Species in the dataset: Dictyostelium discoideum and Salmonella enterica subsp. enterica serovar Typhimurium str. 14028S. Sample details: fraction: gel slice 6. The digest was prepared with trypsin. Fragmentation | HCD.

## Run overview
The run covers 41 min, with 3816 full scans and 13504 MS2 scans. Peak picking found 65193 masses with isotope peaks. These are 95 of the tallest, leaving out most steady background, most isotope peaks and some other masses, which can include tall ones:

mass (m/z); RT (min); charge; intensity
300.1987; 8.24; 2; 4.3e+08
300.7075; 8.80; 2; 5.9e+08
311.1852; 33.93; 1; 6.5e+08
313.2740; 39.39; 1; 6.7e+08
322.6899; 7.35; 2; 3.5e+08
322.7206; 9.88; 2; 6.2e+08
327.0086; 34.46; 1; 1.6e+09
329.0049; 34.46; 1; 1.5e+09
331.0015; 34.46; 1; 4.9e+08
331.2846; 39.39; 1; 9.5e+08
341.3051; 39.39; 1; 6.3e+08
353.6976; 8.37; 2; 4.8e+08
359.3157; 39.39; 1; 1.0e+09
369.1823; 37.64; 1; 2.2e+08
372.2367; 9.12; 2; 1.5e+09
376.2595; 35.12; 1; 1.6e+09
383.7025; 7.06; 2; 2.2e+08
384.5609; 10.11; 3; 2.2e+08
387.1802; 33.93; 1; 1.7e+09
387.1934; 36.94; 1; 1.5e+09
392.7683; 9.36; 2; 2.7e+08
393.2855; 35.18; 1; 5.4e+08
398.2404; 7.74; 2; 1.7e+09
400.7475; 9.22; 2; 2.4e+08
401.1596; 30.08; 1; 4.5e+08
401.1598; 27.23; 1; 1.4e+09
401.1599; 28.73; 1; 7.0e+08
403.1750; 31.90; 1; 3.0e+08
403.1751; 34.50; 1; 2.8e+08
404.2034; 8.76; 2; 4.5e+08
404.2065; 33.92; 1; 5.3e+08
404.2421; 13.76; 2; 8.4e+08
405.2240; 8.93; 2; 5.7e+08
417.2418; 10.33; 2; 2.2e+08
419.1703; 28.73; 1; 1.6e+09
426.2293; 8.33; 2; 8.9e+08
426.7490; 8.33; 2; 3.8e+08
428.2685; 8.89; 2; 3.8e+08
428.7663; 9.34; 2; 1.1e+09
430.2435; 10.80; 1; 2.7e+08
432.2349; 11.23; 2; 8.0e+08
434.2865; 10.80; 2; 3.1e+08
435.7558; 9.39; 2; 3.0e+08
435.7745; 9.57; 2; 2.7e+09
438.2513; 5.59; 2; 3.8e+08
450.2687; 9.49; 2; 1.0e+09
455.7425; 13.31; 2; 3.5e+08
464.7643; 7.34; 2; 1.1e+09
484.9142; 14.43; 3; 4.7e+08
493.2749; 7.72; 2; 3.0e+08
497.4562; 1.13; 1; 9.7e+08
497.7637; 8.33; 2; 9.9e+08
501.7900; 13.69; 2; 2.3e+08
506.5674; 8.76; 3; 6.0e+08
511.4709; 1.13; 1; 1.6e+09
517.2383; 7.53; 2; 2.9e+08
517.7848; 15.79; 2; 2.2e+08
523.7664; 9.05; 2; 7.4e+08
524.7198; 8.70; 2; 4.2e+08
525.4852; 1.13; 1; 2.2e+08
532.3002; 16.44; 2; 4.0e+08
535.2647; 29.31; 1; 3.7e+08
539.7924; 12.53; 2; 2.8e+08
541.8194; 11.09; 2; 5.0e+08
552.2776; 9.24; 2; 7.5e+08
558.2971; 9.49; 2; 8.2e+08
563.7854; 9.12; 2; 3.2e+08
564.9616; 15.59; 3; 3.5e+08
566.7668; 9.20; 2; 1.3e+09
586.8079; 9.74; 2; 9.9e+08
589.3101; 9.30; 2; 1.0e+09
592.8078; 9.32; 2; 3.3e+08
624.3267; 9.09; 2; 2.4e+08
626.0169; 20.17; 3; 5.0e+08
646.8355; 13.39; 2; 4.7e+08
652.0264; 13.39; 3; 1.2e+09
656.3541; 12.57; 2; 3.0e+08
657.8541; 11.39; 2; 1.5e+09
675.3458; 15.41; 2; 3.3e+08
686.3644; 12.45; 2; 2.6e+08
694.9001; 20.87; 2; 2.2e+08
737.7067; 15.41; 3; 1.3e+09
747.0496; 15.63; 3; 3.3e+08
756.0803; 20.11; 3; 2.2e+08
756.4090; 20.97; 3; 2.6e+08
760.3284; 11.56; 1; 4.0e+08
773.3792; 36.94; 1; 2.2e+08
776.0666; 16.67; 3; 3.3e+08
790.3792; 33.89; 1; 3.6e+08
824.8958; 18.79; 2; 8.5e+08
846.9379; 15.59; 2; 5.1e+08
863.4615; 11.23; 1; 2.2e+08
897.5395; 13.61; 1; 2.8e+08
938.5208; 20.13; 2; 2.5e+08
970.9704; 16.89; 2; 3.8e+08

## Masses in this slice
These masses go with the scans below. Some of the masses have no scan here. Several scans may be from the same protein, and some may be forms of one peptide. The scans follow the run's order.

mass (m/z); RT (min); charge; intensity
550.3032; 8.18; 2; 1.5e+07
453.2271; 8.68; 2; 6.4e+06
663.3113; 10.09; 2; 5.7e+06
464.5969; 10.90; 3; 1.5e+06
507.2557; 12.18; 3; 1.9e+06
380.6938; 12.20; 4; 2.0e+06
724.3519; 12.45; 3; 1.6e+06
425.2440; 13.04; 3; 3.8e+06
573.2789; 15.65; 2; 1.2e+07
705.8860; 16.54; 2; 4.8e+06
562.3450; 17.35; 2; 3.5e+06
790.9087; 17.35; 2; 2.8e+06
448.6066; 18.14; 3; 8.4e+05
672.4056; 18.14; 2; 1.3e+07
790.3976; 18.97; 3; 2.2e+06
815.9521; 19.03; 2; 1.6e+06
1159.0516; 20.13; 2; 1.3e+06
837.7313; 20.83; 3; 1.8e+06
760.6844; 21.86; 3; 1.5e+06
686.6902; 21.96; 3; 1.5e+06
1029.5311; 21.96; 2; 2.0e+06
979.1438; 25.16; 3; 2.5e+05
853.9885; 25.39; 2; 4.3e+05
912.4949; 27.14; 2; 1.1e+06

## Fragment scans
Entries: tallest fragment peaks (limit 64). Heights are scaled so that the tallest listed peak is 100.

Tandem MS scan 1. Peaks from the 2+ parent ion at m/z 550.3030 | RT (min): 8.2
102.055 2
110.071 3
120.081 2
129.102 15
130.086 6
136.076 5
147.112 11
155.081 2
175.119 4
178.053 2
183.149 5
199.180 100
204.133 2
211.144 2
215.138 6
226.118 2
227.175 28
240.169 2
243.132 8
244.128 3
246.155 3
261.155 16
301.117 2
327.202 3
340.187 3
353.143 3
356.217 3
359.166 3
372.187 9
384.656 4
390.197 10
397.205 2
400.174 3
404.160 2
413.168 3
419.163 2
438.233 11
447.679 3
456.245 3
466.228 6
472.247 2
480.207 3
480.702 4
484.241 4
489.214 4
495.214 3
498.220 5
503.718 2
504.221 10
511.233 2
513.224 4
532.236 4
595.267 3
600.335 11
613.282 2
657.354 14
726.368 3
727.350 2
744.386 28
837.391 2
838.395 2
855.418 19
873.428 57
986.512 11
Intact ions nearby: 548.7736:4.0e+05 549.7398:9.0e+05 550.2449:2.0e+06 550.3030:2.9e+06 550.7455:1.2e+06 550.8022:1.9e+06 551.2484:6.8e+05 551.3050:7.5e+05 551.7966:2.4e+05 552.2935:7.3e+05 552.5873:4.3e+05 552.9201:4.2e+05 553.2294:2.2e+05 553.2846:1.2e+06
Peptide: IIESGPIENK
Estimated probability: 99%
Alternatives: nothing close
From: Glycylpeptide N-tetradecanoyltransferase (nmt, Q553B6)
Assigned peaks:
102.055 2 E immonium
110.071 3 unassigned
120.081 2 unassigned
129.102 15 y1-H2O
130.086 6 y1-NH3
136.076 5 unassigned
147.112 11 y1
155.081 2 GP internal
175.119 4 unassigned
178.053 2 unassigned
183.149 5 PI-CO internal
199.180 100 a2
204.133 2 unassigned
211.144 2 PI internal
215.138 6 IE-CO internal
226.118 2 unassigned
227.175 28 b2
240.169 2 unassigned
243.132 8 IE internal
244.128 3 y2-NH3
246.155 3 unassigned
261.155 16 y2
301.117 2 unassigned
327.202 3 unassigned
340.187 3 PIE internal
353.143 3 unassigned
356.217 3 b3
359.166 3 unassigned
372.187 9 y3-H2O
384.656 4 unassigned
390.197 10 y3
397.205 2 GPIE internal
400.174 3 unassigned
404.160 2 unassigned
413.168 3 unassigned
419.163 2 unassigned
438.233 11 unassigned
447.679 3 unassigned
456.245 3 unassigned
466.228 6 unassigned
472.247 2 unassigned
480.207 3 unassigned
480.702 4 unassigned
484.241 4 unassigned
489.214 4 unassigned
495.214 3 unassigned
498.220 5 unassigned
503.718 2 unassigned
504.221 10 unassigned
511.233 2 unassigned
513.224 4 unassigned
532.236 4 unassigned
595.267 3 unassigned
600.335 11 y5
613.282 2 unassigned
657.354 14 y6
726.368 3 y7-H2O
727.350 2 unassigned
744.386 28 y7
837.391 2 unassigned
838.395 2 unassigned
855.418 19 y8-H2O
873.428 57 y8
986.512 11 y9

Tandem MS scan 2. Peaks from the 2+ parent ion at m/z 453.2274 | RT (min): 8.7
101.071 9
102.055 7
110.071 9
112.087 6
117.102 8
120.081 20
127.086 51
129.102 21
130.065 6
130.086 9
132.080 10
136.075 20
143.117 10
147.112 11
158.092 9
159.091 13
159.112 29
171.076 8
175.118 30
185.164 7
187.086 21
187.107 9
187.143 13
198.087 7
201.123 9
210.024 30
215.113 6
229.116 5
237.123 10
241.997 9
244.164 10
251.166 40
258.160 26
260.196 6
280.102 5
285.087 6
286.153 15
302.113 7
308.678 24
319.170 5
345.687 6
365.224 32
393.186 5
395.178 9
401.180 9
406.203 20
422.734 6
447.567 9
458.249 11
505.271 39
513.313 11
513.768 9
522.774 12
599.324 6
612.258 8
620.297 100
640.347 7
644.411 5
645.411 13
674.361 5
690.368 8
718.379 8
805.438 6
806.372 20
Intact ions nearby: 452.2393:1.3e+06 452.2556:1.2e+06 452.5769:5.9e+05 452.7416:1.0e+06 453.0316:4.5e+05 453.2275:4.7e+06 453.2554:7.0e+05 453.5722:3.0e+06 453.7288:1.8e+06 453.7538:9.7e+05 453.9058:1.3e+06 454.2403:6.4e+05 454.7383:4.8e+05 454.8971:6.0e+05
Peptide: VWDVSSGR
Estimated probability: 99%
Alternatives: nothing close
From: Eukaryotic translation initiation factor 3 subunit I (eif3I, Q54MT0)
Assigned peaks:
101.071 9 unassigned
102.055 7 unassigned
110.071 9 unassigned
112.087 6 R-NH3 immonium
117.102 8 unassigned
120.081 20 unassigned
127.086 51 unassigned
129.102 21 unassigned
130.065 6 unassigned
130.086 9 unassigned
132.080 10 unassigned
136.075 20 unassigned
143.117 10 unassigned
147.112 11 unassigned
158.092 9 y1-NH3
159.091 13 W immonium
159.112 29 unassigned
171.076 8 unassigned
175.118 30 y1
185.164 7 unassigned
187.086 21 unassigned
187.107 9 unassigned
187.143 13 unassigned
198.087 7 unassigned
201.123 9 unassigned
210.024 30 unassigned
215.113 6 y2-NH3
229.116 5 unassigned
237.123 10 unassigned
241.997 9 unassigned
244.164 10 unassigned
251.166 40 unassigned
258.160 26 a2
260.196 6 unassigned
280.102 5 unassigned
285.087 6 unassigned
286.153 15 b2
302.113 7 unassigned
308.678 24 unassigned
319.170 5 y3
345.687 6 unassigned
365.224 32 unassigned
393.186 5 unassigned
395.178 9 y7-NH3++
401.180 9 b3
406.203 20 y4
422.734 6 unassigned
447.567 9 unassigned
458.249 11 unassigned
505.271 39 y5
513.313 11 unassigned
513.768 9 unassigned
522.774 12 unassigned
599.324 6 unassigned
612.258 8 unassigned
620.297 100 y6
640.347 7 unassigned
644.411 5 unassigned
645.411 13 unassigned
674.361 5 unassigned
690.368 8 unassigned
718.379 8 unassigned
805.438 6 unassigned
806.372 20 y7

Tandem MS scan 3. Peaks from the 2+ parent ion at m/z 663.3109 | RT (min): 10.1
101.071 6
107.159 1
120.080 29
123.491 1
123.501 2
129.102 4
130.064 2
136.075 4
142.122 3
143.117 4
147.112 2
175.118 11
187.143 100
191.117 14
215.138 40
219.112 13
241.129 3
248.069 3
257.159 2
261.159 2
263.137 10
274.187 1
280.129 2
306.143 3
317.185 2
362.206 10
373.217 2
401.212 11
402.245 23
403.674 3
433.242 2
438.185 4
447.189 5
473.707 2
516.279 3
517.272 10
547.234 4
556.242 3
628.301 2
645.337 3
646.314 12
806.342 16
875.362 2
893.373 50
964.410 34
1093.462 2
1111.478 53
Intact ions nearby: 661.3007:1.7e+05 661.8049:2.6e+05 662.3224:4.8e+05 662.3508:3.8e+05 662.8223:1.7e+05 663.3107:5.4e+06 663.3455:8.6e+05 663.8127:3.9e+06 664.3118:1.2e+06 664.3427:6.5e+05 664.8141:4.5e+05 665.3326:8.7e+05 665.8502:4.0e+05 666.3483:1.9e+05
Peptide: TIFASC[+57.0215]EDGAVR
Estimated probability: 99%
Alternatives: nothing close
From: Eukaryotic translation initiation factor 3 subunit I (eif3I, Q54MT0)
Assigned peaks:
101.071 6 unassigned
107.159 1 unassigned
120.080 29 F immonium
123.491 1 unassigned
123.501 2 unassigned
129.102 4 unassigned
130.064 2 unassigned
136.075 4 unassigned
142.122 3 unassigned
143.117 4 unassigned
147.112 2 unassigned
175.118 11 y1
187.143 100 a2
191.117 14 FA-CO internal
215.138 40 b2
219.112 13 FA internal
241.129 3 unassigned
248.069 3 SC[+57.0215] internal
257.159 2 y2-NH3
261.159 2 IF internal
263.137 10 unassigned
274.187 1 y2
280.129 2 unassigned
306.143 3 FAS internal
317.185 2 unassigned
362.206 10 b3
373.217 2 unassigned
401.212 11 unassigned
402.245 23 y4
403.674 3 y7++
433.242 2 b4
438.185 4 y8-H2O++
447.189 5 y8++
473.707 2 y9-H2O++
516.279 3 unassigned
517.272 10 y5
547.234 4 y10-H2O++
556.242 3 y10++
628.301 2 y6-H2O
645.337 3 unassigned
646.314 12 y6
806.342 16 y7
875.362 2 y8-H2O
893.373 50 y8
964.410 34 y9
1093.462 2 y10-H2O
1111.478 53 y10

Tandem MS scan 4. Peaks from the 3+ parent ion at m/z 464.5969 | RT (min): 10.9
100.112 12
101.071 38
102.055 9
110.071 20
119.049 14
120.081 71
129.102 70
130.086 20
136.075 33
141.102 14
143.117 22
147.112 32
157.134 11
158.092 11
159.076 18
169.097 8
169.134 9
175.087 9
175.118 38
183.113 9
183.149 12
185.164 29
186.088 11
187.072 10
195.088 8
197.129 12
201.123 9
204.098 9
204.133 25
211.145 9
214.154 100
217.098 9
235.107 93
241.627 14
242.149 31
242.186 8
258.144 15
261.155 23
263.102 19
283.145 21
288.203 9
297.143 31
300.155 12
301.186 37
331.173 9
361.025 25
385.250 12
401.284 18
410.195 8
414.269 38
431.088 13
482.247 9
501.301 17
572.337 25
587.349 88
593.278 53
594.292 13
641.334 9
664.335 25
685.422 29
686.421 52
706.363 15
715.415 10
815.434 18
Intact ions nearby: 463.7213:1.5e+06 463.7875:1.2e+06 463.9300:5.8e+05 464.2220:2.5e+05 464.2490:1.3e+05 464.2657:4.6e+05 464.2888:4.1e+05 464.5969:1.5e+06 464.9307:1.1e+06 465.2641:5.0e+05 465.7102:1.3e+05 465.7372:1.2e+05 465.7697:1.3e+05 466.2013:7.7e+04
Peptide: VGH[+57.0215]NQLVGEIIR
Estimated probability: 40%
Alternatives: [+57.0215]-VGHNQLVGEIIR (25%); another sequence or form (35%)
From: V-type proton ATPase catalytic subunit A (vatA, P54647), if the peptide is right
Assigned peaks, taking the likeliest candidate:
100.112 12 unassigned
101.071 38 Q immonium
102.055 9 E immonium
110.071 20 H immonium
119.049 14 unassigned
120.081 71 unassigned
129.102 70 a2
130.086 20 unassigned
136.075 33 unassigned
141.102 14 unassigned
143.117 22 unassigned
147.112 32 unassigned
157.134 11 unassigned
158.092 11 y1-NH3
159.076 18 unassigned
169.097 8 unassigned
169.134 9 unassigned
175.087 9 unassigned
175.118 38 y1
183.113 9 unassigned
183.149 12 unassigned
185.164 29 unassigned
186.088 11 unassigned
187.072 10 unassigned
195.088 8 unassigned
197.129 12 unassigned
201.123 9 unassigned
204.098 9 unassigned
204.133 25 unassigned
211.145 9 unassigned
214.154 100 unassigned
217.098 9 unassigned
235.107 93 unassigned
241.627 14 unassigned
242.149 31 unassigned
242.186 8 unassigned
258.144 15 unassigned
261.155 23 unassigned
263.102 19 unassigned
283.145 21 unassigned
288.203 9 y2
297.143 31 b5++
300.155 12 GEI internal
301.186 37 unassigned
331.173 9 unassigned
361.025 25 unassigned
385.250 12 unassigned
401.284 18 y3
410.195 8 unassigned
414.269 38 unassigned
431.088 13 unassigned
482.247 9 unassigned
501.301 17 unassigned
572.337 25 unassigned
587.349 88 y5
593.278 53 b5
594.292 13 unassigned
641.334 9 unassigned
664.335 25 unassigned
685.422 29 unassigned
686.421 52 y6
706.363 15 b6
715.415 10 unassigned
815.434 18 unassigned

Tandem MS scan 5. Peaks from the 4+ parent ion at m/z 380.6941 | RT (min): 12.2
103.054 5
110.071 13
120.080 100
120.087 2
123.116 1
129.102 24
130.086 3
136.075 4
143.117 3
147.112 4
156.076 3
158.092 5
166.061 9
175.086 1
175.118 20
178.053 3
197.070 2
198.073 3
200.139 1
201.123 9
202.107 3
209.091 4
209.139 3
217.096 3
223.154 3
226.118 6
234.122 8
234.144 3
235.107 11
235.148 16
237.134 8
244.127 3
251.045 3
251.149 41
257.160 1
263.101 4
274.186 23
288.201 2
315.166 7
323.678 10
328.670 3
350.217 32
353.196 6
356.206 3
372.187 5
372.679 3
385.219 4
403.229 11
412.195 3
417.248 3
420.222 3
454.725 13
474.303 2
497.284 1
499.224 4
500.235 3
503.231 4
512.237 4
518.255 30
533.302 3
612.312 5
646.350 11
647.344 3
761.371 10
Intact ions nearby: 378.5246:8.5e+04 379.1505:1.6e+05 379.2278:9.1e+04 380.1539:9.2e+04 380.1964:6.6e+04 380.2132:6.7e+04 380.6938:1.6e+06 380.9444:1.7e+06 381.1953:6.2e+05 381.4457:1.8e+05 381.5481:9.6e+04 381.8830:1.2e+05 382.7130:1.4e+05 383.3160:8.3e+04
Peptide: IHVFDFDKDEVR
Estimated probability: 99%
Alternatives: nothing close
From: Eukaryotic translation initiation factor 3 subunit I (eif3I, Q54MT0)
Assigned peaks:
103.054 5 unassigned
110.071 13 H immonium
120.080 100 F immonium
120.087 2 unassigned
123.116 1 unassigned
129.102 24 unassigned
130.086 3 unassigned
136.075 4 unassigned
143.117 3 unassigned
147.112 4 unassigned
156.076 3 unassigned
158.092 5 y1-NH3
166.061 9 unassigned
175.086 1 unassigned
175.118 20 y1
178.053 3 unassigned
197.070 2 unassigned
198.073 3 unassigned
200.139 1 unassigned
201.123 9 unassigned
202.107 3 unassigned
209.091 4 unassigned
209.139 3 HV-CO internal
217.096 3 unassigned
223.154 3 a2
226.118 6 unassigned
234.122 8 unassigned
234.144 3 unassigned
235.107 11 FD-CO internal
235.148 16 unassigned
237.134 8 HV internal
244.127 3 DK internal
251.045 3 unassigned
251.149 41 b2
257.160 1 y2-NH3
263.101 4 FD internal
274.186 23 y2
288.201 2 unassigned
315.166 7 y5-NH3++
323.678 10 y5++
328.670 3 unassigned
350.217 32 b3
353.196 6 unassigned
356.206 3 unassigned
372.187 5 y6-H2O++
372.679 3 y6-NH3++
385.219 4 y3-H2O
403.229 11 y3
412.195 3 unassigned
417.248 3 unassigned
420.222 3 unassigned
454.725 13 y7++
474.303 2 unassigned
497.284 1 b4
499.224 4 HVFD internal
500.235 3 unassigned
503.231 4 y8-H2O++
512.237 4 y8++
518.255 30 y4
533.302 3 unassigned
612.312 5 b5
646.350 11 y5
647.344 3 unassigned
761.371 10 y6

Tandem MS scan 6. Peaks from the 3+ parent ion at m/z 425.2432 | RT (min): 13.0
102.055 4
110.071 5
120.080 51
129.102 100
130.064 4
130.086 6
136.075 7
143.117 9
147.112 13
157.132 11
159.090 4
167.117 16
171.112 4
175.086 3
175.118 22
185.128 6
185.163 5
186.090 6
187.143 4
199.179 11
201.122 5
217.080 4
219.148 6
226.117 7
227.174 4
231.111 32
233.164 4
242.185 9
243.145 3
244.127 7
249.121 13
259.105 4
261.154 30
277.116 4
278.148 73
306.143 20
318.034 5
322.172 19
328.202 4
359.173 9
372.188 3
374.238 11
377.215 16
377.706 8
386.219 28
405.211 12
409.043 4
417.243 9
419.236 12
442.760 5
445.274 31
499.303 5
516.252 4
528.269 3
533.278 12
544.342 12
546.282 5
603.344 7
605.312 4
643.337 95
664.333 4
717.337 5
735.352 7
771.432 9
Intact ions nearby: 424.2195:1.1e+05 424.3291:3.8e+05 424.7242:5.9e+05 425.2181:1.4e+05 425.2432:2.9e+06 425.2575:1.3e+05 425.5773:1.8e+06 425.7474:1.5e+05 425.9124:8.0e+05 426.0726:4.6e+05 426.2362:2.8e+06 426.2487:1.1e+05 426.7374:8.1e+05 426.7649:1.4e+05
Peptide: EFLLKPELER
Estimated probability: 99%
Alternatives: nothing close
From: RNA helicase (uap56, Q55CR6)
Assigned peaks:
102.055 4 a1
110.071 5 unassigned
120.080 51 F immonium
129.102 100 unassigned
130.064 4 unassigned
130.086 6 unassigned
136.075 7 unassigned
143.117 9 unassigned
147.112 13 unassigned
157.132 11 unassigned
159.090 4 unassigned
167.117 16 unassigned
171.112 4 unassigned
175.086 3 unassigned
175.118 22 y1
185.128 6 unassigned
185.163 5 unassigned
186.090 6 unassigned
187.143 4 unassigned
199.179 11 unassigned
201.122 5 unassigned
217.080 4 unassigned
219.148 6 unassigned
226.117 7 unassigned
227.174 4 unassigned
231.111 32 unassigned
233.164 4 unassigned
242.185 9 unassigned
243.145 3 unassigned
244.127 7 unassigned
249.121 13 a2
259.105 4 b2-H2O
261.154 30 unassigned
277.116 4 b2
278.148 73 unassigned
306.143 20 unassigned
318.034 5 unassigned
322.172 19 y5++
328.202 4 unassigned
359.173 9 unassigned
372.188 3 b3-H2O
374.238 11 unassigned
377.215 16 y6-H2O++
377.706 8 y6-NH3++
386.219 28 y6++
405.211 12 unassigned
409.043 4 unassigned
417.243 9 y3
419.236 12 precursor-H2O+++
442.760 5 y7++
445.274 31 unassigned
499.303 5 y8++
516.252 4 unassigned
528.269 3 y4-H2O
533.278 12 unassigned
544.342 12 unassigned
546.282 5 y4
603.344 7 unassigned
605.312 4 unassigned
643.337 95 y5
664.333 4 unassigned
717.337 5 unassigned
735.352 7 unassigned
771.432 9 y6

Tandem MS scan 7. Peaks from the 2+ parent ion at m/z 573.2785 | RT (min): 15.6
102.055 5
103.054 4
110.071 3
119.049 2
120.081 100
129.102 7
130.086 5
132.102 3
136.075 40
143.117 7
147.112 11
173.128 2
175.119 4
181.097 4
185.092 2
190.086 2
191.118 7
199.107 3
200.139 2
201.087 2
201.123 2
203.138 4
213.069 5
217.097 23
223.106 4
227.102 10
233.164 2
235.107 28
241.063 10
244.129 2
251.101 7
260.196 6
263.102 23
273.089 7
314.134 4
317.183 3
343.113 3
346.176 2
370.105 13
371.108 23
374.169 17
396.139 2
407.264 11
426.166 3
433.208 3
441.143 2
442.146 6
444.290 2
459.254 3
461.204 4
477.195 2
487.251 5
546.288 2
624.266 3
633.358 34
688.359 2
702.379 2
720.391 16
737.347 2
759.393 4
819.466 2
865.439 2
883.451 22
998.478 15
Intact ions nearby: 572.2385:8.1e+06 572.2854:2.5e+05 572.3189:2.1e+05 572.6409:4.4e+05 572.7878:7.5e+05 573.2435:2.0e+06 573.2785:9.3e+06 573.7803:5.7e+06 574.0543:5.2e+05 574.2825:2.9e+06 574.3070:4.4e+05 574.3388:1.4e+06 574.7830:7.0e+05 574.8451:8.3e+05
Peptide: FDYSPEFLK
Estimated probability: 99%
Alternatives: nothing close
From: Glycylpeptide N-tetradecanoyltransferase (nmt, Q553B6)
Assigned peaks:
102.055 5 E immonium
103.054 4 unassigned
110.071 3 unassigned
119.049 2 unassigned
120.081 100 F immonium
129.102 7 y1-H2O
130.086 5 y1-NH3
132.102 3 unassigned
136.075 40 Y immonium
143.117 7 unassigned
147.112 11 y1
173.128 2 unassigned
175.119 4 unassigned
181.097 4 unassigned
185.092 2 SP internal
190.086 2 unassigned
191.118 7 unassigned
199.107 3 PE-CO internal
200.139 2 unassigned
201.087 2 unassigned
201.123 2 unassigned
203.138 4 unassigned
213.069 5 unassigned
217.097 23 unassigned
223.106 4 YS-CO internal
227.102 10 PE internal
233.164 2 unassigned
235.107 28 a2
241.063 10 unassigned
244.129 2 unassigned
251.101 7 YS internal
260.196 6 y2
263.102 23 b2
273.089 7 unassigned
314.134 4 SPE internal
317.183 3 y5++
343.113 3 unassigned
346.176 2 unassigned
370.105 13 unassigned
371.108 23 unassigned
374.169 17 PEF internal
396.139 2 unassigned
407.264 11 y3
426.166 3 b3
433.208 3 unassigned
441.143 2 unassigned
442.146 6 unassigned
444.290 2 unassigned
459.254 3 unassigned
461.204 4 SPEF internal
477.195 2 YSPE internal
487.251 5 PEFL internal
546.288 2 unassigned
624.266 3 unassigned
633.358 34 y5
688.359 2 unassigned
702.379 2 y6-H2O
720.391 16 y6
737.347 2 unassigned
759.393 4 unassigned
819.466 2 unassigned
865.439 2 y7-H2O
883.451 22 y7
998.478 15 y8

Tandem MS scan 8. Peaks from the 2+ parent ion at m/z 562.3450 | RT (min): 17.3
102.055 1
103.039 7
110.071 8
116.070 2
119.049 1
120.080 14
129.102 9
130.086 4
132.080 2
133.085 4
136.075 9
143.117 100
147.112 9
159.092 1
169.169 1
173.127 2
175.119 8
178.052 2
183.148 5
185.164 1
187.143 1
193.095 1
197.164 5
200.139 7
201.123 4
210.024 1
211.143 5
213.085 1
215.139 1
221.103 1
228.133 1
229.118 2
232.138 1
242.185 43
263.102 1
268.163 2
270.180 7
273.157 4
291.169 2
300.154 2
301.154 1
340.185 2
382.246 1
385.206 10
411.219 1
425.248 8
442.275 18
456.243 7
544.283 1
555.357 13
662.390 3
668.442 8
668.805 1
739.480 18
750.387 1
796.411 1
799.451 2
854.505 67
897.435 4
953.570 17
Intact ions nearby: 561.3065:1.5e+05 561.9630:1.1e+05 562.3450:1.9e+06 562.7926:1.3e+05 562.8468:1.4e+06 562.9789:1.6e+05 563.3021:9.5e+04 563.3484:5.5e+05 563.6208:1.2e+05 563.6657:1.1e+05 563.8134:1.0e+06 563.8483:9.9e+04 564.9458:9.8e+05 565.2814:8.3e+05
Peptide: [+57.0215]-IVDALLPIGR
Estimated probability: 85%
Alternatives: another sequence or form (15%)
From: ATP synthase subunit alpha, mitochondrial (atp1, Q9XPJ9)
Assigned peaks:
102.055 1 unassigned
103.039 7 unassigned
110.071 8 unassigned
116.070 2 unassigned
119.049 1 unassigned
120.080 14 unassigned
129.102 9 unassigned
130.086 4 unassigned
132.080 2 unassigned
133.085 4 unassigned
136.075 9 unassigned
143.117 100 a1
147.112 9 unassigned
159.092 1 unassigned
169.169 1 unassigned
173.127 2 unassigned
175.119 8 y1
178.052 2 unassigned
183.148 5 LP-CO internal
185.164 1 unassigned
187.143 1 unassigned
193.095 1 unassigned
197.164 5 unassigned
200.139 7 unassigned
201.123 4 unassigned
210.024 1 unassigned
211.143 5 LP internal
213.085 1 unassigned
215.139 1 unassigned
221.103 1 unassigned
228.133 1 unassigned
229.118 2 unassigned
232.138 1 y2
242.185 43 a2
263.102 1 unassigned
268.163 2 PIG internal
270.180 7 b2
273.157 4 unassigned
291.169 2 unassigned
300.154 2 DAL internal
301.154 1 unassigned
340.185 2 unassigned
382.246 1 unassigned
385.206 10 b3
411.219 1 unassigned
425.248 8 y4-NH3
442.275 18 y4
456.243 7 b4
544.283 1 unassigned
555.357 13 y5
662.390 3 unassigned
668.442 8 y6
668.805 1 unassigned
739.480 18 y7
750.387 1 unassigned
796.411 1 unassigned
799.451 2 unassigned
854.505 67 y8
897.435 4 unassigned
953.570 17 y9

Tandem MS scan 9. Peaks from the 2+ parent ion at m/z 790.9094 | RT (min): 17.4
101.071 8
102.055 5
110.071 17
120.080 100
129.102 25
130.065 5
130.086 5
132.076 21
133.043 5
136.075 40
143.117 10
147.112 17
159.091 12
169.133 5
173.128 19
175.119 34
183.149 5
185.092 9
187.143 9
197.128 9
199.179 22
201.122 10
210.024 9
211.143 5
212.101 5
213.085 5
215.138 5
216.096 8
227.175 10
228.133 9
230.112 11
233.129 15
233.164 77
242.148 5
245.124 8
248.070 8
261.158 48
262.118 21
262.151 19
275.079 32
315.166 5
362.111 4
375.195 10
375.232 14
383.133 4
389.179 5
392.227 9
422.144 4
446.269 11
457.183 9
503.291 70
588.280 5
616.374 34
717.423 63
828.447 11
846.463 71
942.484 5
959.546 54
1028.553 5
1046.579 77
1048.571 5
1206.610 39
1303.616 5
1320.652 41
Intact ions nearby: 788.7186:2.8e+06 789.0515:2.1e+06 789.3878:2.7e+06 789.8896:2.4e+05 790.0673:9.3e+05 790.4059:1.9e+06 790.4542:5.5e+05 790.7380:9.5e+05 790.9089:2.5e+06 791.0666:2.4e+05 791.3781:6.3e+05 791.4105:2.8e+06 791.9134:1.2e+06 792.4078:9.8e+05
Peptide: LFNC[+57.0215]SLETIGALSR
Estimated probability: 99%
Alternatives: nothing close
From: 26S proteasome non-ATPase regulatory subunit 11 (psmD11, Q54UB5)
Assigned peaks:
101.071 8 unassigned
102.055 5 E immonium
110.071 17 unassigned
120.080 100 F immonium
129.102 25 unassigned
130.065 5 unassigned
130.086 5 unassigned
132.076 21 unassigned
133.043 5 C(cam) immonium
136.075 40 unassigned
143.117 10 unassigned
147.112 17 unassigned
159.091 12 unassigned
169.133 5 unassigned
173.128 19 SL-CO internal
175.119 34 y1
183.149 5 unassigned
185.092 9 unassigned
187.143 9 TI-CO internal
197.128 9 TI-H2O internal
199.179 22 unassigned
201.122 10 SL internal
210.024 9 unassigned
211.143 5 unassigned
212.101 5 unassigned
213.085 5 unassigned
215.138 5 TI internal
216.096 8 unassigned
227.175 10 unassigned
228.133 9 unassigned
230.112 11 unassigned
233.129 15 unassigned
233.164 77 a2
242.148 5 IGA internal
245.124 8 y2-NH3
248.070 8 C[+57.0215]S internal
261.158 48 b2
262.118 21 FN internal
262.151 19 y2
275.079 32 NC[+57.0215] internal
315.166 5 unassigned
362.111 4 NC[+57.0215]S internal
375.195 10 unassigned
375.232 14 y3
383.133 4 unassigned
389.179 5 unassigned
392.227 9 unassigned
422.144 4 FNC[+57.0215] internal
446.269 11 y4
457.183 9 unassigned
503.291 70 y5
588.280 5 unassigned
616.374 34 y6
717.423 63 y7
828.447 11 y8-H2O
846.463 71 y8
942.484 5 unassigned
959.546 54 y9
1028.553 5 unassigned
1046.579 77 y10
1048.571 5 unassigned
1206.610 39 y11
1303.616 5 y12-NH3
1320.652 41 y12

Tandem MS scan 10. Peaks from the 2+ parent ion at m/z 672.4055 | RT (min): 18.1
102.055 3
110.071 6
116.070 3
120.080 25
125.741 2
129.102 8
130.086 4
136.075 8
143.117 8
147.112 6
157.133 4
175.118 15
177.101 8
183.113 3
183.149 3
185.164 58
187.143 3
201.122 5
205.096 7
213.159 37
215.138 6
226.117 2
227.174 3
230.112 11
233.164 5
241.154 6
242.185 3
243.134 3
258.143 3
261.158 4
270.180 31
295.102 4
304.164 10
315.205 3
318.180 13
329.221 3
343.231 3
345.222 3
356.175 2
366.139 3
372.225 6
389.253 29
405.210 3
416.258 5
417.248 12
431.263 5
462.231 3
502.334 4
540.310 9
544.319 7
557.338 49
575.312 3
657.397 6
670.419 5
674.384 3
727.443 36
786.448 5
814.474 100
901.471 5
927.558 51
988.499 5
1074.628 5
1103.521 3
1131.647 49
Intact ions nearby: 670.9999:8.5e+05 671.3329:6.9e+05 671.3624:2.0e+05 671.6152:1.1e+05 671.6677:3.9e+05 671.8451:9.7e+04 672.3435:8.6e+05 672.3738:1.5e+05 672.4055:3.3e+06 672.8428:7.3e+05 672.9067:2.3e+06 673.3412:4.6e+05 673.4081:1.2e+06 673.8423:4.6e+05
Peptide: LVGFISGIPATIR
Estimated probability: 99%
Alternatives: nothing close
From: Glycylpeptide N-tetradecanoyltransferase (nmt, Q553B6)
Assigned peaks:
102.055 3 unassigned
110.071 6 unassigned
116.070 3 unassigned
120.080 25 F immonium
125.741 2 unassigned
129.102 8 unassigned
130.086 4 unassigned
136.075 8 unassigned
143.117 8 unassigned
147.112 6 unassigned
157.133 4 unassigned
175.118 15 y1
177.101 8 GF-CO internal
183.113 3 IS-H2O internal
183.149 3 unassigned
185.164 58 a2
187.143 3 TI-CO internal
201.122 5 IS internal
205.096 7 GF internal
213.159 37 b2
215.138 6 TI internal
226.117 2 unassigned
227.174 3 unassigned
230.112 11 unassigned
233.164 5 FI-CO internal
241.154 6 unassigned
242.185 3 a3
243.134 3 unassigned
258.143 3 ISG internal
261.158 4 FI internal
270.180 31 b3
295.102 4 unassigned
304.164 10 VGF internal
315.205 3 unassigned
318.180 13 GFI internal
329.221 3 unassigned
343.231 3 unassigned
345.222 3 unassigned
356.175 2 unassigned
366.139 3 unassigned
372.225 6 y3-NH3
389.253 29 y3
405.210 3 GFIS internal
416.258 5 unassigned
417.248 12 b4
431.263 5 unassigned
462.231 3 unassigned
502.334 4 unassigned
540.310 9 y5-NH3
544.319 7 unassigned
557.338 49 y5
575.312 3 unassigned
657.397 6 unassigned
670.419 5 y6
674.384 3 b7
727.443 36 y7
786.448 5 unassigned
814.474 100 y8
901.471 5 unassigned
927.558 51 y9
988.499 5 unassigned
1074.628 5 y10
1103.521 3 unassigned
1131.647 49 y11

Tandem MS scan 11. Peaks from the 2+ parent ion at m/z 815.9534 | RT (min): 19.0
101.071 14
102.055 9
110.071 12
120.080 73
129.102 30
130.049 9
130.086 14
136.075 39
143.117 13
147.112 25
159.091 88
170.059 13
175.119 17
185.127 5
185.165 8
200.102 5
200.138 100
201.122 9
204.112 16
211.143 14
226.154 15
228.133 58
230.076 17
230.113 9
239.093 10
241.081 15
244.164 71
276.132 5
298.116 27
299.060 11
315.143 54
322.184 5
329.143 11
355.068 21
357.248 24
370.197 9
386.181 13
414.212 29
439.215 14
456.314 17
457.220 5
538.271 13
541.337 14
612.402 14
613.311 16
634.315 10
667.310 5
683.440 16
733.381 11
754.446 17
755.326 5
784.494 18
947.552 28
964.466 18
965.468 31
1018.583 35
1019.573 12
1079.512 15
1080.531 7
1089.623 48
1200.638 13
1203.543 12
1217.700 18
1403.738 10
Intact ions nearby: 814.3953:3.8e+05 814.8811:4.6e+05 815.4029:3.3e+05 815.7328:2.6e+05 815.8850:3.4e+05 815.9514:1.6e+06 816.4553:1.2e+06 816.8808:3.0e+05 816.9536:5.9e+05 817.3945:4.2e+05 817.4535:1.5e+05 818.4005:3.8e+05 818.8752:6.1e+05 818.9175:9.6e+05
Peptide: NIWQAAYTAGVVLPK
Estimated probability: 99%
Alternatives: nothing close
From: Glycylpeptide N-tetradecanoyltransferase (nmt, Q553B6)
Assigned peaks:
101.071 14 Q immonium
102.055 9 unassigned
110.071 12 unassigned
120.080 73 unassigned
129.102 30 y1-H2O
130.049 9 unassigned
130.086 14 y1-NH3
136.075 39 Y immonium
143.117 13 unassigned
147.112 25 y1
159.091 88 W immonium
170.059 13 unassigned
175.119 17 unassigned
185.127 5 unassigned
185.165 8 unassigned
200.102 5 QA internal
200.138 100 a2
201.122 9 unassigned
204.112 16 unassigned
211.143 14 LP internal
226.154 15 y2-H2O
228.133 58 b2
230.076 17 unassigned
230.113 9 TAG internal
239.093 10 unassigned
241.081 15 unassigned
244.164 71 y2
276.132 5 unassigned
298.116 27 unassigned
299.060 11 unassigned
315.143 54 WQ internal
322.184 5 unassigned
329.143 11 unassigned
355.068 21 unassigned
357.248 24 y3
370.197 9 unassigned
386.181 13 WQA internal
414.212 29 b3
439.215 14 unassigned
456.314 17 y4
457.220 5 WQAA internal
538.271 13 unassigned
541.337 14 unassigned
612.402 14 y6
613.311 16 b5
634.315 10 unassigned
667.310 5 b6-NH3
683.440 16 y7
733.381 11 unassigned
754.446 17 unassigned
755.326 5 unassigned
784.494 18 y8
947.552 28 y9
964.466 18 unassigned
965.468 31 unassigned
1018.583 35 y10
1019.573 12 unassigned
1079.512 15 unassigned
1080.531 7 unassigned
1089.623 48 y11
1200.638 13 y12-NH3
1203.543 12 unassigned
1217.700 18 y12
1403.738 10 unassigned

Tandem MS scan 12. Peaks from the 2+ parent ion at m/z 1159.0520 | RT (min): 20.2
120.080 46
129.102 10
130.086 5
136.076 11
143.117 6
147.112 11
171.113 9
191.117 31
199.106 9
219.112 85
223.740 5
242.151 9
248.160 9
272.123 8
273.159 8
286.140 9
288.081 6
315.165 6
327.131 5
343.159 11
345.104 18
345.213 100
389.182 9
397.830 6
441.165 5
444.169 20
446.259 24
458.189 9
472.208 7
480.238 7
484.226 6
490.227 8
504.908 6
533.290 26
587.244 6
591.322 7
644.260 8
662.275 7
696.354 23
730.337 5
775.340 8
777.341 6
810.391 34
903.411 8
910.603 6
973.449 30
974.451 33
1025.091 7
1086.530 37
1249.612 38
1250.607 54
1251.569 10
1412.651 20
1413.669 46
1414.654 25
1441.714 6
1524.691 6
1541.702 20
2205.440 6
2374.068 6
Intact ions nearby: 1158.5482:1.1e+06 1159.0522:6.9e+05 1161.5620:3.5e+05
Peptide: FAVGDGDLQYYLYNYSTPTK picked at isotope +2
Estimated probability: 99%
Alternatives: nothing close
From: Glycylpeptide N-tetradecanoyltransferase (nmt, Q553B6)
Assigned peaks:
120.080 46 F immonium
129.102 10 y1-H2O
130.086 5 y1-NH3
136.076 11 Y immonium
143.117 6 AV-CO internal
147.112 11 y1
171.113 9 AV internal
191.117 31 a2
199.106 9 TP internal
219.112 85 b2
223.740 5 unassigned
242.151 9 LQ internal
248.160 9 y2
272.123 8 VGD internal
273.159 8 unassigned
286.140 9 GDL internal
288.081 6 DGD internal
315.165 6 unassigned
327.131 5 YY internal
343.159 11 AVGD internal
345.104 18 GDGD internal
345.213 100 y3
389.182 9 unassigned
397.830 6 unassigned
441.165 5 unassigned
444.169 20 unassigned
446.259 24 y4
458.189 9 unassigned
472.208 7 b5-H2O
480.238 7 unassigned
484.226 6 unassigned
490.227 8 b5
504.908 6 unassigned
533.290 26 y5
587.244 6 unassigned
591.322 7 unassigned
644.260 8 b7-H2O
662.275 7 b7
696.354 23 y6
730.337 5 unassigned
775.340 8 unassigned
777.341 6 unassigned
810.391 34 y7
903.411 8 b9
910.603 6 unassigned
973.449 30 y8
974.451 33 y8 13C
1025.091 7 unassigned
1086.530 37 y9
1249.612 38 y10
1250.607 54 y10 13C
1251.569 10 unassigned
1412.651 20 y11
1413.669 46 unassigned
1414.654 25 unassigned
1441.714 6 unassigned
1524.691 6 unassigned
1541.702 20 unassigned
2205.440 6 unassigned
2374.068 6 unassigned

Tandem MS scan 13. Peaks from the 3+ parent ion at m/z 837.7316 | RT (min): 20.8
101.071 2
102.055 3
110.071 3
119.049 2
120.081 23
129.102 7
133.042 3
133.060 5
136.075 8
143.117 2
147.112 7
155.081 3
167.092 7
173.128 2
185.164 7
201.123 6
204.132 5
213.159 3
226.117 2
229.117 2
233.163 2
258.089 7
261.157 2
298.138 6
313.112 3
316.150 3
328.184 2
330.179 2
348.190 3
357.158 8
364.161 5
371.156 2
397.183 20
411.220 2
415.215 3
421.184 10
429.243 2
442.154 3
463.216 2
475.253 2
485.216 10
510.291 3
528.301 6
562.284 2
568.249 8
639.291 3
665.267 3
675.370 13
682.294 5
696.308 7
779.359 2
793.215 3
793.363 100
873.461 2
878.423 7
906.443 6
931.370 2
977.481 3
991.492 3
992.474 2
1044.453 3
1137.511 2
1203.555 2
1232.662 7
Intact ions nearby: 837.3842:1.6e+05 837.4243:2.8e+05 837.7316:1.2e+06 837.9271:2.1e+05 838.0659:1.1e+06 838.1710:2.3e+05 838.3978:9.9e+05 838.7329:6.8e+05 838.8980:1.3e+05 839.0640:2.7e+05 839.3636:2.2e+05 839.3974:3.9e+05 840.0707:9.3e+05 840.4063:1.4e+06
Peptide: VLDSLFPC[+57.0215]VQGGTC[+57.0215]AIPGAFGC[+57.0215]GK
Estimated probability: 99%
Alternatives: nothing close
From: V-type proton ATPase catalytic subunit A (vatA, P54647)
Assigned peaks:
101.071 2 Q immonium
102.055 3 unassigned
110.071 3 unassigned
119.049 2 unassigned
120.081 23 F immonium
129.102 7 y1-H2O
133.042 3 C(cam) immonium
133.060 5 unassigned
136.075 8 unassigned
143.117 2 unassigned
147.112 7 y1
155.081 3 PG internal
167.092 7 unassigned
173.128 2 SL-CO internal
185.164 7 a2
201.123 6 SL internal
204.132 5 y2
213.159 3 b2
226.117 2 PGA internal
229.117 2 LD internal
233.163 2 LF-CO internal
258.089 7 PC[+57.0215] internal
261.157 2 LF internal
298.138 6 LDS-H2O internal
313.112 3 unassigned
316.150 3 LDS internal
328.184 2 b3
330.179 2 SLF-H2O internal
348.190 3 SLF internal
357.158 8 PC[+57.0215]V internal
364.161 5 y3
371.156 2 unassigned
397.183 20 y8++
411.220 2 unassigned
415.215 3 b4
421.184 10 y4
429.243 2 unassigned
442.154 3 unassigned
463.216 2 DSLF internal
475.253 2 unassigned
485.216 10 PC[+57.0215]VQ internal
510.291 3 b5-H2O
528.301 6 b5
562.284 2 unassigned
568.249 8 y5
639.291 3 y6
665.267 3 unassigned
675.370 13 b6
682.294 5 unassigned
696.308 7 y7
779.359 2 unassigned
793.215 3 unassigned
793.363 100 y8
873.461 2 unassigned
878.423 7 unassigned
906.443 6 y9
931.370 2 unassigned
977.481 3 y10
991.492 3 unassigned
992.474 2 unassigned
1044.453 3 unassigned
1137.511 2 y11
1203.555 2 unassigned
1232.662 7 unassigned

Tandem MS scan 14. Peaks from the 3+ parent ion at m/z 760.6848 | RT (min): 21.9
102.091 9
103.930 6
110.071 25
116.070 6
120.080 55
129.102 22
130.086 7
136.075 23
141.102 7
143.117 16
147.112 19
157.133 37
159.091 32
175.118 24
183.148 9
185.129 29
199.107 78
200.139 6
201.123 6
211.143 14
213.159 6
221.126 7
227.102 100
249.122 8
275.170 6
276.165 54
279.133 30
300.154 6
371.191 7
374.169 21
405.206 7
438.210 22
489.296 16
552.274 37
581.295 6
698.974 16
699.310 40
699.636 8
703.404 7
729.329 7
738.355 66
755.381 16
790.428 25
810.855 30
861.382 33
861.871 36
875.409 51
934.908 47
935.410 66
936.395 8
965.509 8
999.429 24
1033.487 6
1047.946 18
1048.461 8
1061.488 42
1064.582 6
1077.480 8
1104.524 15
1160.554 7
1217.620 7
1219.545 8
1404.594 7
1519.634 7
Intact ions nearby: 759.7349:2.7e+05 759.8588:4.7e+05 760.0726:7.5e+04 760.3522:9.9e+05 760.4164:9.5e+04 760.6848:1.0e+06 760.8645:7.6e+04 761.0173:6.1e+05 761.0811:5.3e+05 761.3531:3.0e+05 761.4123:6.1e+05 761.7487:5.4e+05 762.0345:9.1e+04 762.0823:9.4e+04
Peptide: IAPEFTTDEDVWHWFETR picked at isotope +1
Estimated probability: 99%
Alternatives: nothing close
From: Glycylpeptide N-tetradecanoyltransferase (nmt, Q553B6)
Assigned peaks:
102.091 9 unassigned
103.930 6 unassigned
110.071 25 H immonium
116.070 6 unassigned
120.080 55 F immonium
129.102 22 unassigned
130.086 7 unassigned
136.075 23 unassigned
141.102 7 unassigned
143.117 16 unassigned
147.112 19 unassigned
157.133 37 a2
159.091 32 W immonium
175.118 24 y1
183.148 9 unassigned
185.129 29 b2
199.107 78 PE-CO internal
200.139 6 unassigned
201.123 6 unassigned
211.143 14 unassigned
213.159 6 unassigned
221.126 7 FT-CO internal
227.102 100 PE internal
249.122 8 FT internal
275.170 6 unassigned
276.165 54 y2
279.133 30 unassigned
300.154 6 unassigned
371.191 7 unassigned
374.169 21 PEF internal
405.206 7 y3
438.210 22 y6++
489.296 16 unassigned
552.274 37 y4
581.295 6 unassigned
698.974 16 y16+++
699.310 40 y16+++ 13C
699.636 8 unassigned
703.404 7 unassigned
729.329 7 unassigned
738.355 66 y5
755.381 16 unassigned
790.428 25 unassigned
810.855 30 y12++
861.382 33 y13++
861.871 36 unassigned
875.409 51 b8
934.908 47 y14++
935.410 66 y14++ 13C
936.395 8 unassigned
965.509 8 unassigned
999.429 24 y15++
1033.487 6 unassigned
1047.946 18 y16++
1048.461 8 unassigned
1061.488 42 y7
1064.582 6 unassigned
1077.480 8 unassigned
1104.524 15 unassigned
1160.554 7 y8
1217.620 7 unassigned
1219.545 8 unassigned
1404.594 7 unassigned
1519.634 7 y11

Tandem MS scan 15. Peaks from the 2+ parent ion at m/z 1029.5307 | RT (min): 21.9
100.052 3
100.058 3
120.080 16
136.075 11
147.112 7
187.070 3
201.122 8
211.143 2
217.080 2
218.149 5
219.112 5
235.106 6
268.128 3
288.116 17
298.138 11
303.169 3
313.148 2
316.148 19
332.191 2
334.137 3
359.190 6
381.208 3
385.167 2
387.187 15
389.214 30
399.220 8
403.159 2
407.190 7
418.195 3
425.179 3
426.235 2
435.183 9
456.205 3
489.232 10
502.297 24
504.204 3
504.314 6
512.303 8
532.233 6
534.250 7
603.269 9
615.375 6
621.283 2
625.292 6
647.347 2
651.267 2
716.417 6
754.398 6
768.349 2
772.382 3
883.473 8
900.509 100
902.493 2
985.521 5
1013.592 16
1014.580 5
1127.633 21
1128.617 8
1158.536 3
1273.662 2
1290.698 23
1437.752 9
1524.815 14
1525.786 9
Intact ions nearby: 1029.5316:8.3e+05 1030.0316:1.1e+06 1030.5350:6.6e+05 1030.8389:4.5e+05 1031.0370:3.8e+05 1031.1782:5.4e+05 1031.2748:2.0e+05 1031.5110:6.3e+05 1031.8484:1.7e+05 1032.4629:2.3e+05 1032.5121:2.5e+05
Peptide: VTDAFSFYNLPSTIIGNAK
Estimated probability: 99%
Alternatives: nothing close
From: Glycylpeptide N-tetradecanoyltransferase (nmt, Q553B6)
Assigned peaks:
100.052 3 unassigned
100.058 3 unassigned
120.080 16 F immonium
136.075 11 Y immonium
147.112 7 y1
187.070 3 DA internal
201.122 8 b2
211.143 2 LP internal
217.080 2 TD internal
218.149 5 y2
219.112 5 AF internal
235.106 6 FS internal
268.128 3 unassigned
288.116 17 TDA internal
298.138 11 b3-H2O
303.169 3 unassigned
313.148 2 unassigned
316.148 19 b3
332.191 2 y3
334.137 3 DAF internal
359.190 6 a4
381.208 3 unassigned
385.167 2 unassigned
387.187 15 b4
389.214 30 y4
399.220 8 LPST internal
403.159 2 unassigned
407.190 7 unassigned
418.195 3 unassigned
425.179 3 FYN internal
426.235 2 unassigned
435.183 9 TDAF internal
456.205 3 unassigned
489.232 10 unassigned
502.297 24 y5
504.204 3 unassigned
504.314 6 unassigned
512.303 8 PSTII internal
532.233 6 unassigned
534.250 7 b5
603.269 9 b6-H2O
615.375 6 y6
621.283 2 b6
625.292 6 unassigned
647.347 2 unassigned
651.267 2 unassigned
716.417 6 y7
754.398 6 unassigned
768.349 2 b7
772.382 3 unassigned
883.473 8 y9-NH3
900.509 100 y9
902.493 2 unassigned
985.521 5 unassigned
1013.592 16 y10
1014.580 5 unassigned
1127.633 21 y11
1128.617 8 unassigned
1158.536 3 b10
1273.662 2 y12-NH3
1290.698 23 y12
1437.752 9 y13
1524.815 14 unassigned
1525.786 9 unassigned

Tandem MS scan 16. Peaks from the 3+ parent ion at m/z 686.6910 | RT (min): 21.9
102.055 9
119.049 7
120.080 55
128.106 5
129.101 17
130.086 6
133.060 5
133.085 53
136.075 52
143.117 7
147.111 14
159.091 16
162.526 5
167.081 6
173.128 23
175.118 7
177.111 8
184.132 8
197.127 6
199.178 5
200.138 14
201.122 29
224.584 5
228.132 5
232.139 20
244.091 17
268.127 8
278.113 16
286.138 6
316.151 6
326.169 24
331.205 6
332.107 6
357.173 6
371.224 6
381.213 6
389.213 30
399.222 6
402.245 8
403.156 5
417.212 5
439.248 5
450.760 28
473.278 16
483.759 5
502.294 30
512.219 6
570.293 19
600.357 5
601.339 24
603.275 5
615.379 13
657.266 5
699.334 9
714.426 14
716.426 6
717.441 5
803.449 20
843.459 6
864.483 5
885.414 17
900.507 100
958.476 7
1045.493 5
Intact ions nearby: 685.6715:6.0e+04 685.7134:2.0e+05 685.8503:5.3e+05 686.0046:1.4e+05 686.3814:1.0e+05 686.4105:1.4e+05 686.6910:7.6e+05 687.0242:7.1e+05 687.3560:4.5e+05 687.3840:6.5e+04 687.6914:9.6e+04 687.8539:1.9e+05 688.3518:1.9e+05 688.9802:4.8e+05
The same neutral mass as scan 15, at another charge and at about the same time. Recurring here: scan 15's b2, b3, y1, y4, y5, y6, y7 and y9.
Peptide: VTDAFSFYNLPSTIIGNAK
Estimated probability: 99%
Alternatives: nothing close
From: Glycylpeptide N-tetradecanoyltransferase (nmt, Q553B6)
Assigned peaks:
102.055 9 unassigned
119.049 7 unassigned
120.080 55 F immonium
128.106 5 unassigned
129.101 17 y1-H2O
130.086 6 y1-NH3
133.060 5 unassigned
133.085 53 unassigned
136.075 52 Y immonium
143.117 7 unassigned
147.111 14 y1
159.091 16 unassigned
162.526 5 unassigned
167.081 6 unassigned
173.128 23 a2
175.118 7 unassigned
177.111 8 unassigned
184.132 8 unassigned
197.127 6 unassigned
199.178 5 unassigned
200.138 14 y2-H2O
201.122 29 b2
224.584 5 unassigned
228.132 5 NL internal
232.139 20 unassigned
244.091 17 unassigned
268.127 8 PST-H2O internal
278.113 16 YN internal
286.138 6 PST internal
316.151 6 b3
326.169 24 unassigned
331.205 6 unassigned
332.107 6 unassigned
357.173 6 unassigned
371.224 6 unassigned
381.213 6 unassigned
389.213 30 y4
399.222 6 LPST internal
402.245 8 unassigned
403.156 5 unassigned
417.212 5 unassigned
439.248 5 unassigned
450.760 28 y9++
473.278 16 unassigned
483.759 5 unassigned
502.294 30 y5
512.219 6 unassigned
570.293 19 unassigned
600.357 5 unassigned
601.339 24 unassigned
603.275 5 b6-H2O
615.379 13 y6
657.266 5 unassigned
699.334 9 unassigned
714.426 14 unassigned
716.426 6 y7
717.441 5 unassigned
803.449 20 y8
843.459 6 unassigned
864.483 5 unassigned
885.414 17 unassigned
900.507 100 y9
958.476 7 unassigned
1045.493 5 unassigned

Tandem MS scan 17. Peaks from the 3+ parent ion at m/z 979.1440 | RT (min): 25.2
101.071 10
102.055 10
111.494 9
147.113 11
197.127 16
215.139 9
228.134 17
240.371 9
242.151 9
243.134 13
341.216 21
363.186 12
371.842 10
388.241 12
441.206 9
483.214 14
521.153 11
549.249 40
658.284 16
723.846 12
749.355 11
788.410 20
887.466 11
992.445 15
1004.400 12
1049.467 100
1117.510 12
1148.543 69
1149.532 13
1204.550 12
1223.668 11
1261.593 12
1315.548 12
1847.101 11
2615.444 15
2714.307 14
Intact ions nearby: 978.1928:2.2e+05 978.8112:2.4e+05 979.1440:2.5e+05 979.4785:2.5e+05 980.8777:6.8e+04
Peptide: EILQM[+15.9949]EEDLSEIVQLVGQDSLGESEK picked at isotope +1
Estimated probability: 90%
Alternatives: nothing close
From: V-type proton ATPase catalytic subunit A (vatA, P54647)
Assigned peaks:
101.071 10 Q immonium
102.055 10 a1
111.494 9 unassigned
147.113 11 y1
197.127 16 unassigned
215.139 9 a2
228.134 17 VQ internal
240.371 9 unassigned
242.151 9 LQ internal
243.134 13 b2
341.216 21 IVQ internal
363.186 12 y3
371.842 10 unassigned
388.241 12 unassigned
441.206 9 unassigned
483.214 14 unassigned
521.153 11 M[+15.9949]EED internal
549.249 40 y5
658.284 16 unassigned
723.846 12 unassigned
749.355 11 y7
788.410 20 unassigned
887.466 11 unassigned
992.445 15 y9
1004.400 12 unassigned
1049.467 100 y10
1117.510 12 b9
1148.543 69 y11
1149.532 13 unassigned
1204.550 12 b10
1223.668 11 unassigned
1261.593 12 unassigned
1315.548 12 b11-H2O
1847.101 11 unassigned
2615.444 15 unassigned
2714.307 14 unassigned

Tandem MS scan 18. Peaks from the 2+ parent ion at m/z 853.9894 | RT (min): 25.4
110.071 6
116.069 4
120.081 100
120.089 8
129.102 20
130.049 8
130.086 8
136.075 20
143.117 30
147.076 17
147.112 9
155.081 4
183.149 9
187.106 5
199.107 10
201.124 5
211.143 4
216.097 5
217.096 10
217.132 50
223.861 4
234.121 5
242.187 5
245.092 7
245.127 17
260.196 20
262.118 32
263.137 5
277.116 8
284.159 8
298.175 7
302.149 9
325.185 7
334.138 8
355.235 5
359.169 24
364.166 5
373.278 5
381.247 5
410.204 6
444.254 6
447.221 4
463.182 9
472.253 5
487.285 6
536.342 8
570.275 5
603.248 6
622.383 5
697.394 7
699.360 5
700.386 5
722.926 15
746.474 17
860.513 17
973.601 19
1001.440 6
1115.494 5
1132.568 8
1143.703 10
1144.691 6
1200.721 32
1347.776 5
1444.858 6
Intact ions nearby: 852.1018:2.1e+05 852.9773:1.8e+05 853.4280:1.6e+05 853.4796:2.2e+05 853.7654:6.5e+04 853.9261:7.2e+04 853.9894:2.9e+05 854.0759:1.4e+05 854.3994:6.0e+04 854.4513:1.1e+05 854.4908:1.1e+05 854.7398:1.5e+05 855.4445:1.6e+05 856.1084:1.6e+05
Peptide: FNPFGGLLNPIYILK picked at isotope +1
Estimated probability: 99%
Alternatives: nothing close
From: Uridine-cytidine kinase C (udkC, Q54R62)
Assigned peaks:
110.071 6 unassigned
116.069 4 unassigned
120.081 100 F immonium
120.089 8 unassigned
129.102 20 y1-H2O
130.049 8 unassigned
130.086 8 y1-NH3
136.075 20 Y immonium
143.117 30 unassigned
147.076 17 unassigned
147.112 9 y1
155.081 4 unassigned
183.149 9 PI-CO internal
187.106 5 unassigned
199.107 10 unassigned
201.124 5 unassigned
211.143 4 PI internal
216.097 5 unassigned
217.096 10 unassigned
217.132 50 PF-CO internal
223.861 4 unassigned
234.121 5 a2
242.187 5 y2-H2O
245.092 7 b2-NH3
245.127 17 PF internal
260.196 20 y2
262.118 32 b2
263.137 5 unassigned
277.116 8 unassigned
284.159 8 unassigned
298.175 7 unassigned
302.149 9 PFG internal
325.185 7 LNP internal
334.138 8 unassigned
355.235 5 unassigned
359.169 24 b3
364.166 5 unassigned
373.278 5 y3
381.247 5 unassigned
410.204 6 unassigned
444.254 6 unassigned
447.221 4 unassigned
463.182 9 unassigned
472.253 5 PFGGL internal
487.285 6 PIYI internal
536.342 8 y4
570.275 5 unassigned
603.248 6 b6-NH3
622.383 5 unassigned
697.394 7 unassigned
699.360 5 unassigned
700.386 5 unassigned
722.926 15 y13++
746.474 17 y6
860.513 17 y7
973.601 19 y8
1001.440 6 unassigned
1115.494 5 unassigned
1132.568 8 unassigned
1143.703 10 y10
1144.691 6 unassigned
1200.721 32 y11
1347.776 5 y12
1444.858 6 y13

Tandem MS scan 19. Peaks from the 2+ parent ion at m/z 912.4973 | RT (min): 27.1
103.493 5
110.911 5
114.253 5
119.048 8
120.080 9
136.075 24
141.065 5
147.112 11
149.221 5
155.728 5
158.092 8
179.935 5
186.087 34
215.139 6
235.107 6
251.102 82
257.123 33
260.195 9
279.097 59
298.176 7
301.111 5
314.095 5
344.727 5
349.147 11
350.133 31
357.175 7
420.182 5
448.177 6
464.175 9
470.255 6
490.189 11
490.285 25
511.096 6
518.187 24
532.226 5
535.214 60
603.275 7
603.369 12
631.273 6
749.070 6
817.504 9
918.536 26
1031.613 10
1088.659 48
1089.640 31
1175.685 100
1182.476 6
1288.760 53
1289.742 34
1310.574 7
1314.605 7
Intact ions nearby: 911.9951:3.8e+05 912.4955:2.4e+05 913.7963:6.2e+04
Peptide: DYANALSGLTTLLTEIK picked at isotope +1
Estimated probability: 99%
Alternatives: nothing close
From: 26S proteasome non-ATPase regulatory subunit 11 (psmD11, Q54UB5)
Assigned peaks:
103.493 5 unassigned
110.911 5 unassigned
114.253 5 unassigned
119.048 8 unassigned
120.080 9 unassigned
136.075 24 Y immonium
141.065 5 unassigned
147.112 11 y1
149.221 5 unassigned
155.728 5 unassigned
158.092 8 AN-CO internal
179.935 5 unassigned
186.087 34 AN internal
215.139 6 LT internal
235.107 6 YA internal
251.102 82 a2
257.123 33 ANA internal
260.195 9 y2
279.097 59 b2
298.176 7 unassigned
301.111 5 unassigned
314.095 5 unassigned
344.727 5 unassigned
349.147 11 YAN internal
350.133 31 b3
357.175 7 unassigned
420.182 5 unassigned
448.177 6 unassigned
464.175 9 b4
470.255 6 unassigned
490.189 11 unassigned
490.285 25 y4
511.096 6 unassigned
518.187 24 b5-NH3
532.226 5 unassigned
535.214 60 b5
603.275 7 unassigned
603.369 12 y5
631.273 6 b6-NH3
749.070 6 unassigned
817.504 9 y7
918.536 26 y8
1031.613 10 unassigned
1088.659 48 y10
1089.640 31 unassigned
1175.685 100 y11
1182.476 6 unassigned
1288.760 53 y12
1289.742 34 unassigned
1310.574 7 unassigned
1314.605 7 unassigned

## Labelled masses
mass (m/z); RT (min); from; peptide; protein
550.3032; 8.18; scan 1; IIESGPIENK; nmt
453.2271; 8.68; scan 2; VWDVSSGR; eif3I
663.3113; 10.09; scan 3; TIFASC[+57.0215]EDGAVR; eif3I
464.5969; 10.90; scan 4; VGH[+57.0215]NQLVGEIIR (only a guess); vatA, if the peptide is right
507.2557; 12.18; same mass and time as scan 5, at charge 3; IHVFDFDKDEVR; eif3I
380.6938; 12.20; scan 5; IHVFDFDKDEVR; eif3I
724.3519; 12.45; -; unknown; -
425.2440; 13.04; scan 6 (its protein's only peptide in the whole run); EFLLKPELER; uap56 (rests on one peptide)
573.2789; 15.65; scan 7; FDYSPEFLK; nmt
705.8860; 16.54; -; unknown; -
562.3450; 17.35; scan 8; [+57.0215]-IVDALLPIGR; atp1
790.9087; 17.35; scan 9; LFNC[+57.0215]SLETIGALSR; psmD11
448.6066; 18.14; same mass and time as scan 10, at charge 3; LVGFISGIPATIR; nmt
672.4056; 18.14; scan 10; LVGFISGIPATIR; nmt
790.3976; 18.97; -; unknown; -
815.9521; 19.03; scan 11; NIWQAAYTAGVVLPK; nmt
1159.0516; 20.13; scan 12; FAVGDGDLQYYLYNYSTPTK picked at isotope +2; nmt
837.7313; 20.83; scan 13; VLDSLFPC[+57.0215]VQGGTC[+57.0215]AIPGAFGC[+57.0215]GK; vatA
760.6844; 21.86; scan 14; IAPEFTTDEDVWHWFETR picked at isotope +1; nmt
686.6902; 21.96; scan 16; VTDAFSFYNLPSTIIGNAK; nmt
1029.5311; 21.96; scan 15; VTDAFSFYNLPSTIIGNAK; nmt
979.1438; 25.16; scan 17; EILQM[+15.9949]EEDLSEIVQLVGQDSLGESEK picked at isotope +1; vatA
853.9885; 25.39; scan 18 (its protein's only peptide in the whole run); FNPFGGLLNPIYILK picked at isotope +1; udkC (rests on one peptide)
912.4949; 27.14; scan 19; DYANALSGLTTLLTEIK picked at isotope +1; psmD11

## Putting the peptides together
- Scans 1, 7, 10, 11, 12, 14, 15 and 16: 7 peptides of Glycylpeptide N-tetradecanoyltransferase (nmt, Q553B6). These scans cover residues 47-56, 106-114, 138-150, 191-205, 277-294, 311-329 and 384-403 of its 413 residues.
- Scans 2, 3 and 5: 3 peptides of Eukaryotic translation initiation factor 3 subunit I (eif3I, Q54MT0). These scans cover residues 77-84, 121-132 and 158-169 of its 331 residues.
- Scans 9 and 19: 2 peptides of 26S proteasome non-ATPase regulatory subunit 11 (psmD11, Q54UB5). These scans cover residues 133-149 and 387-400 of its 413 residues.
- Scans 13 and 17: 2 peptides of V-type proton ATPase catalytic subunit A (vatA, P54647). These scans cover residues 234-257 and 482-507 of its 618 residues. Scan 4 may belong here too.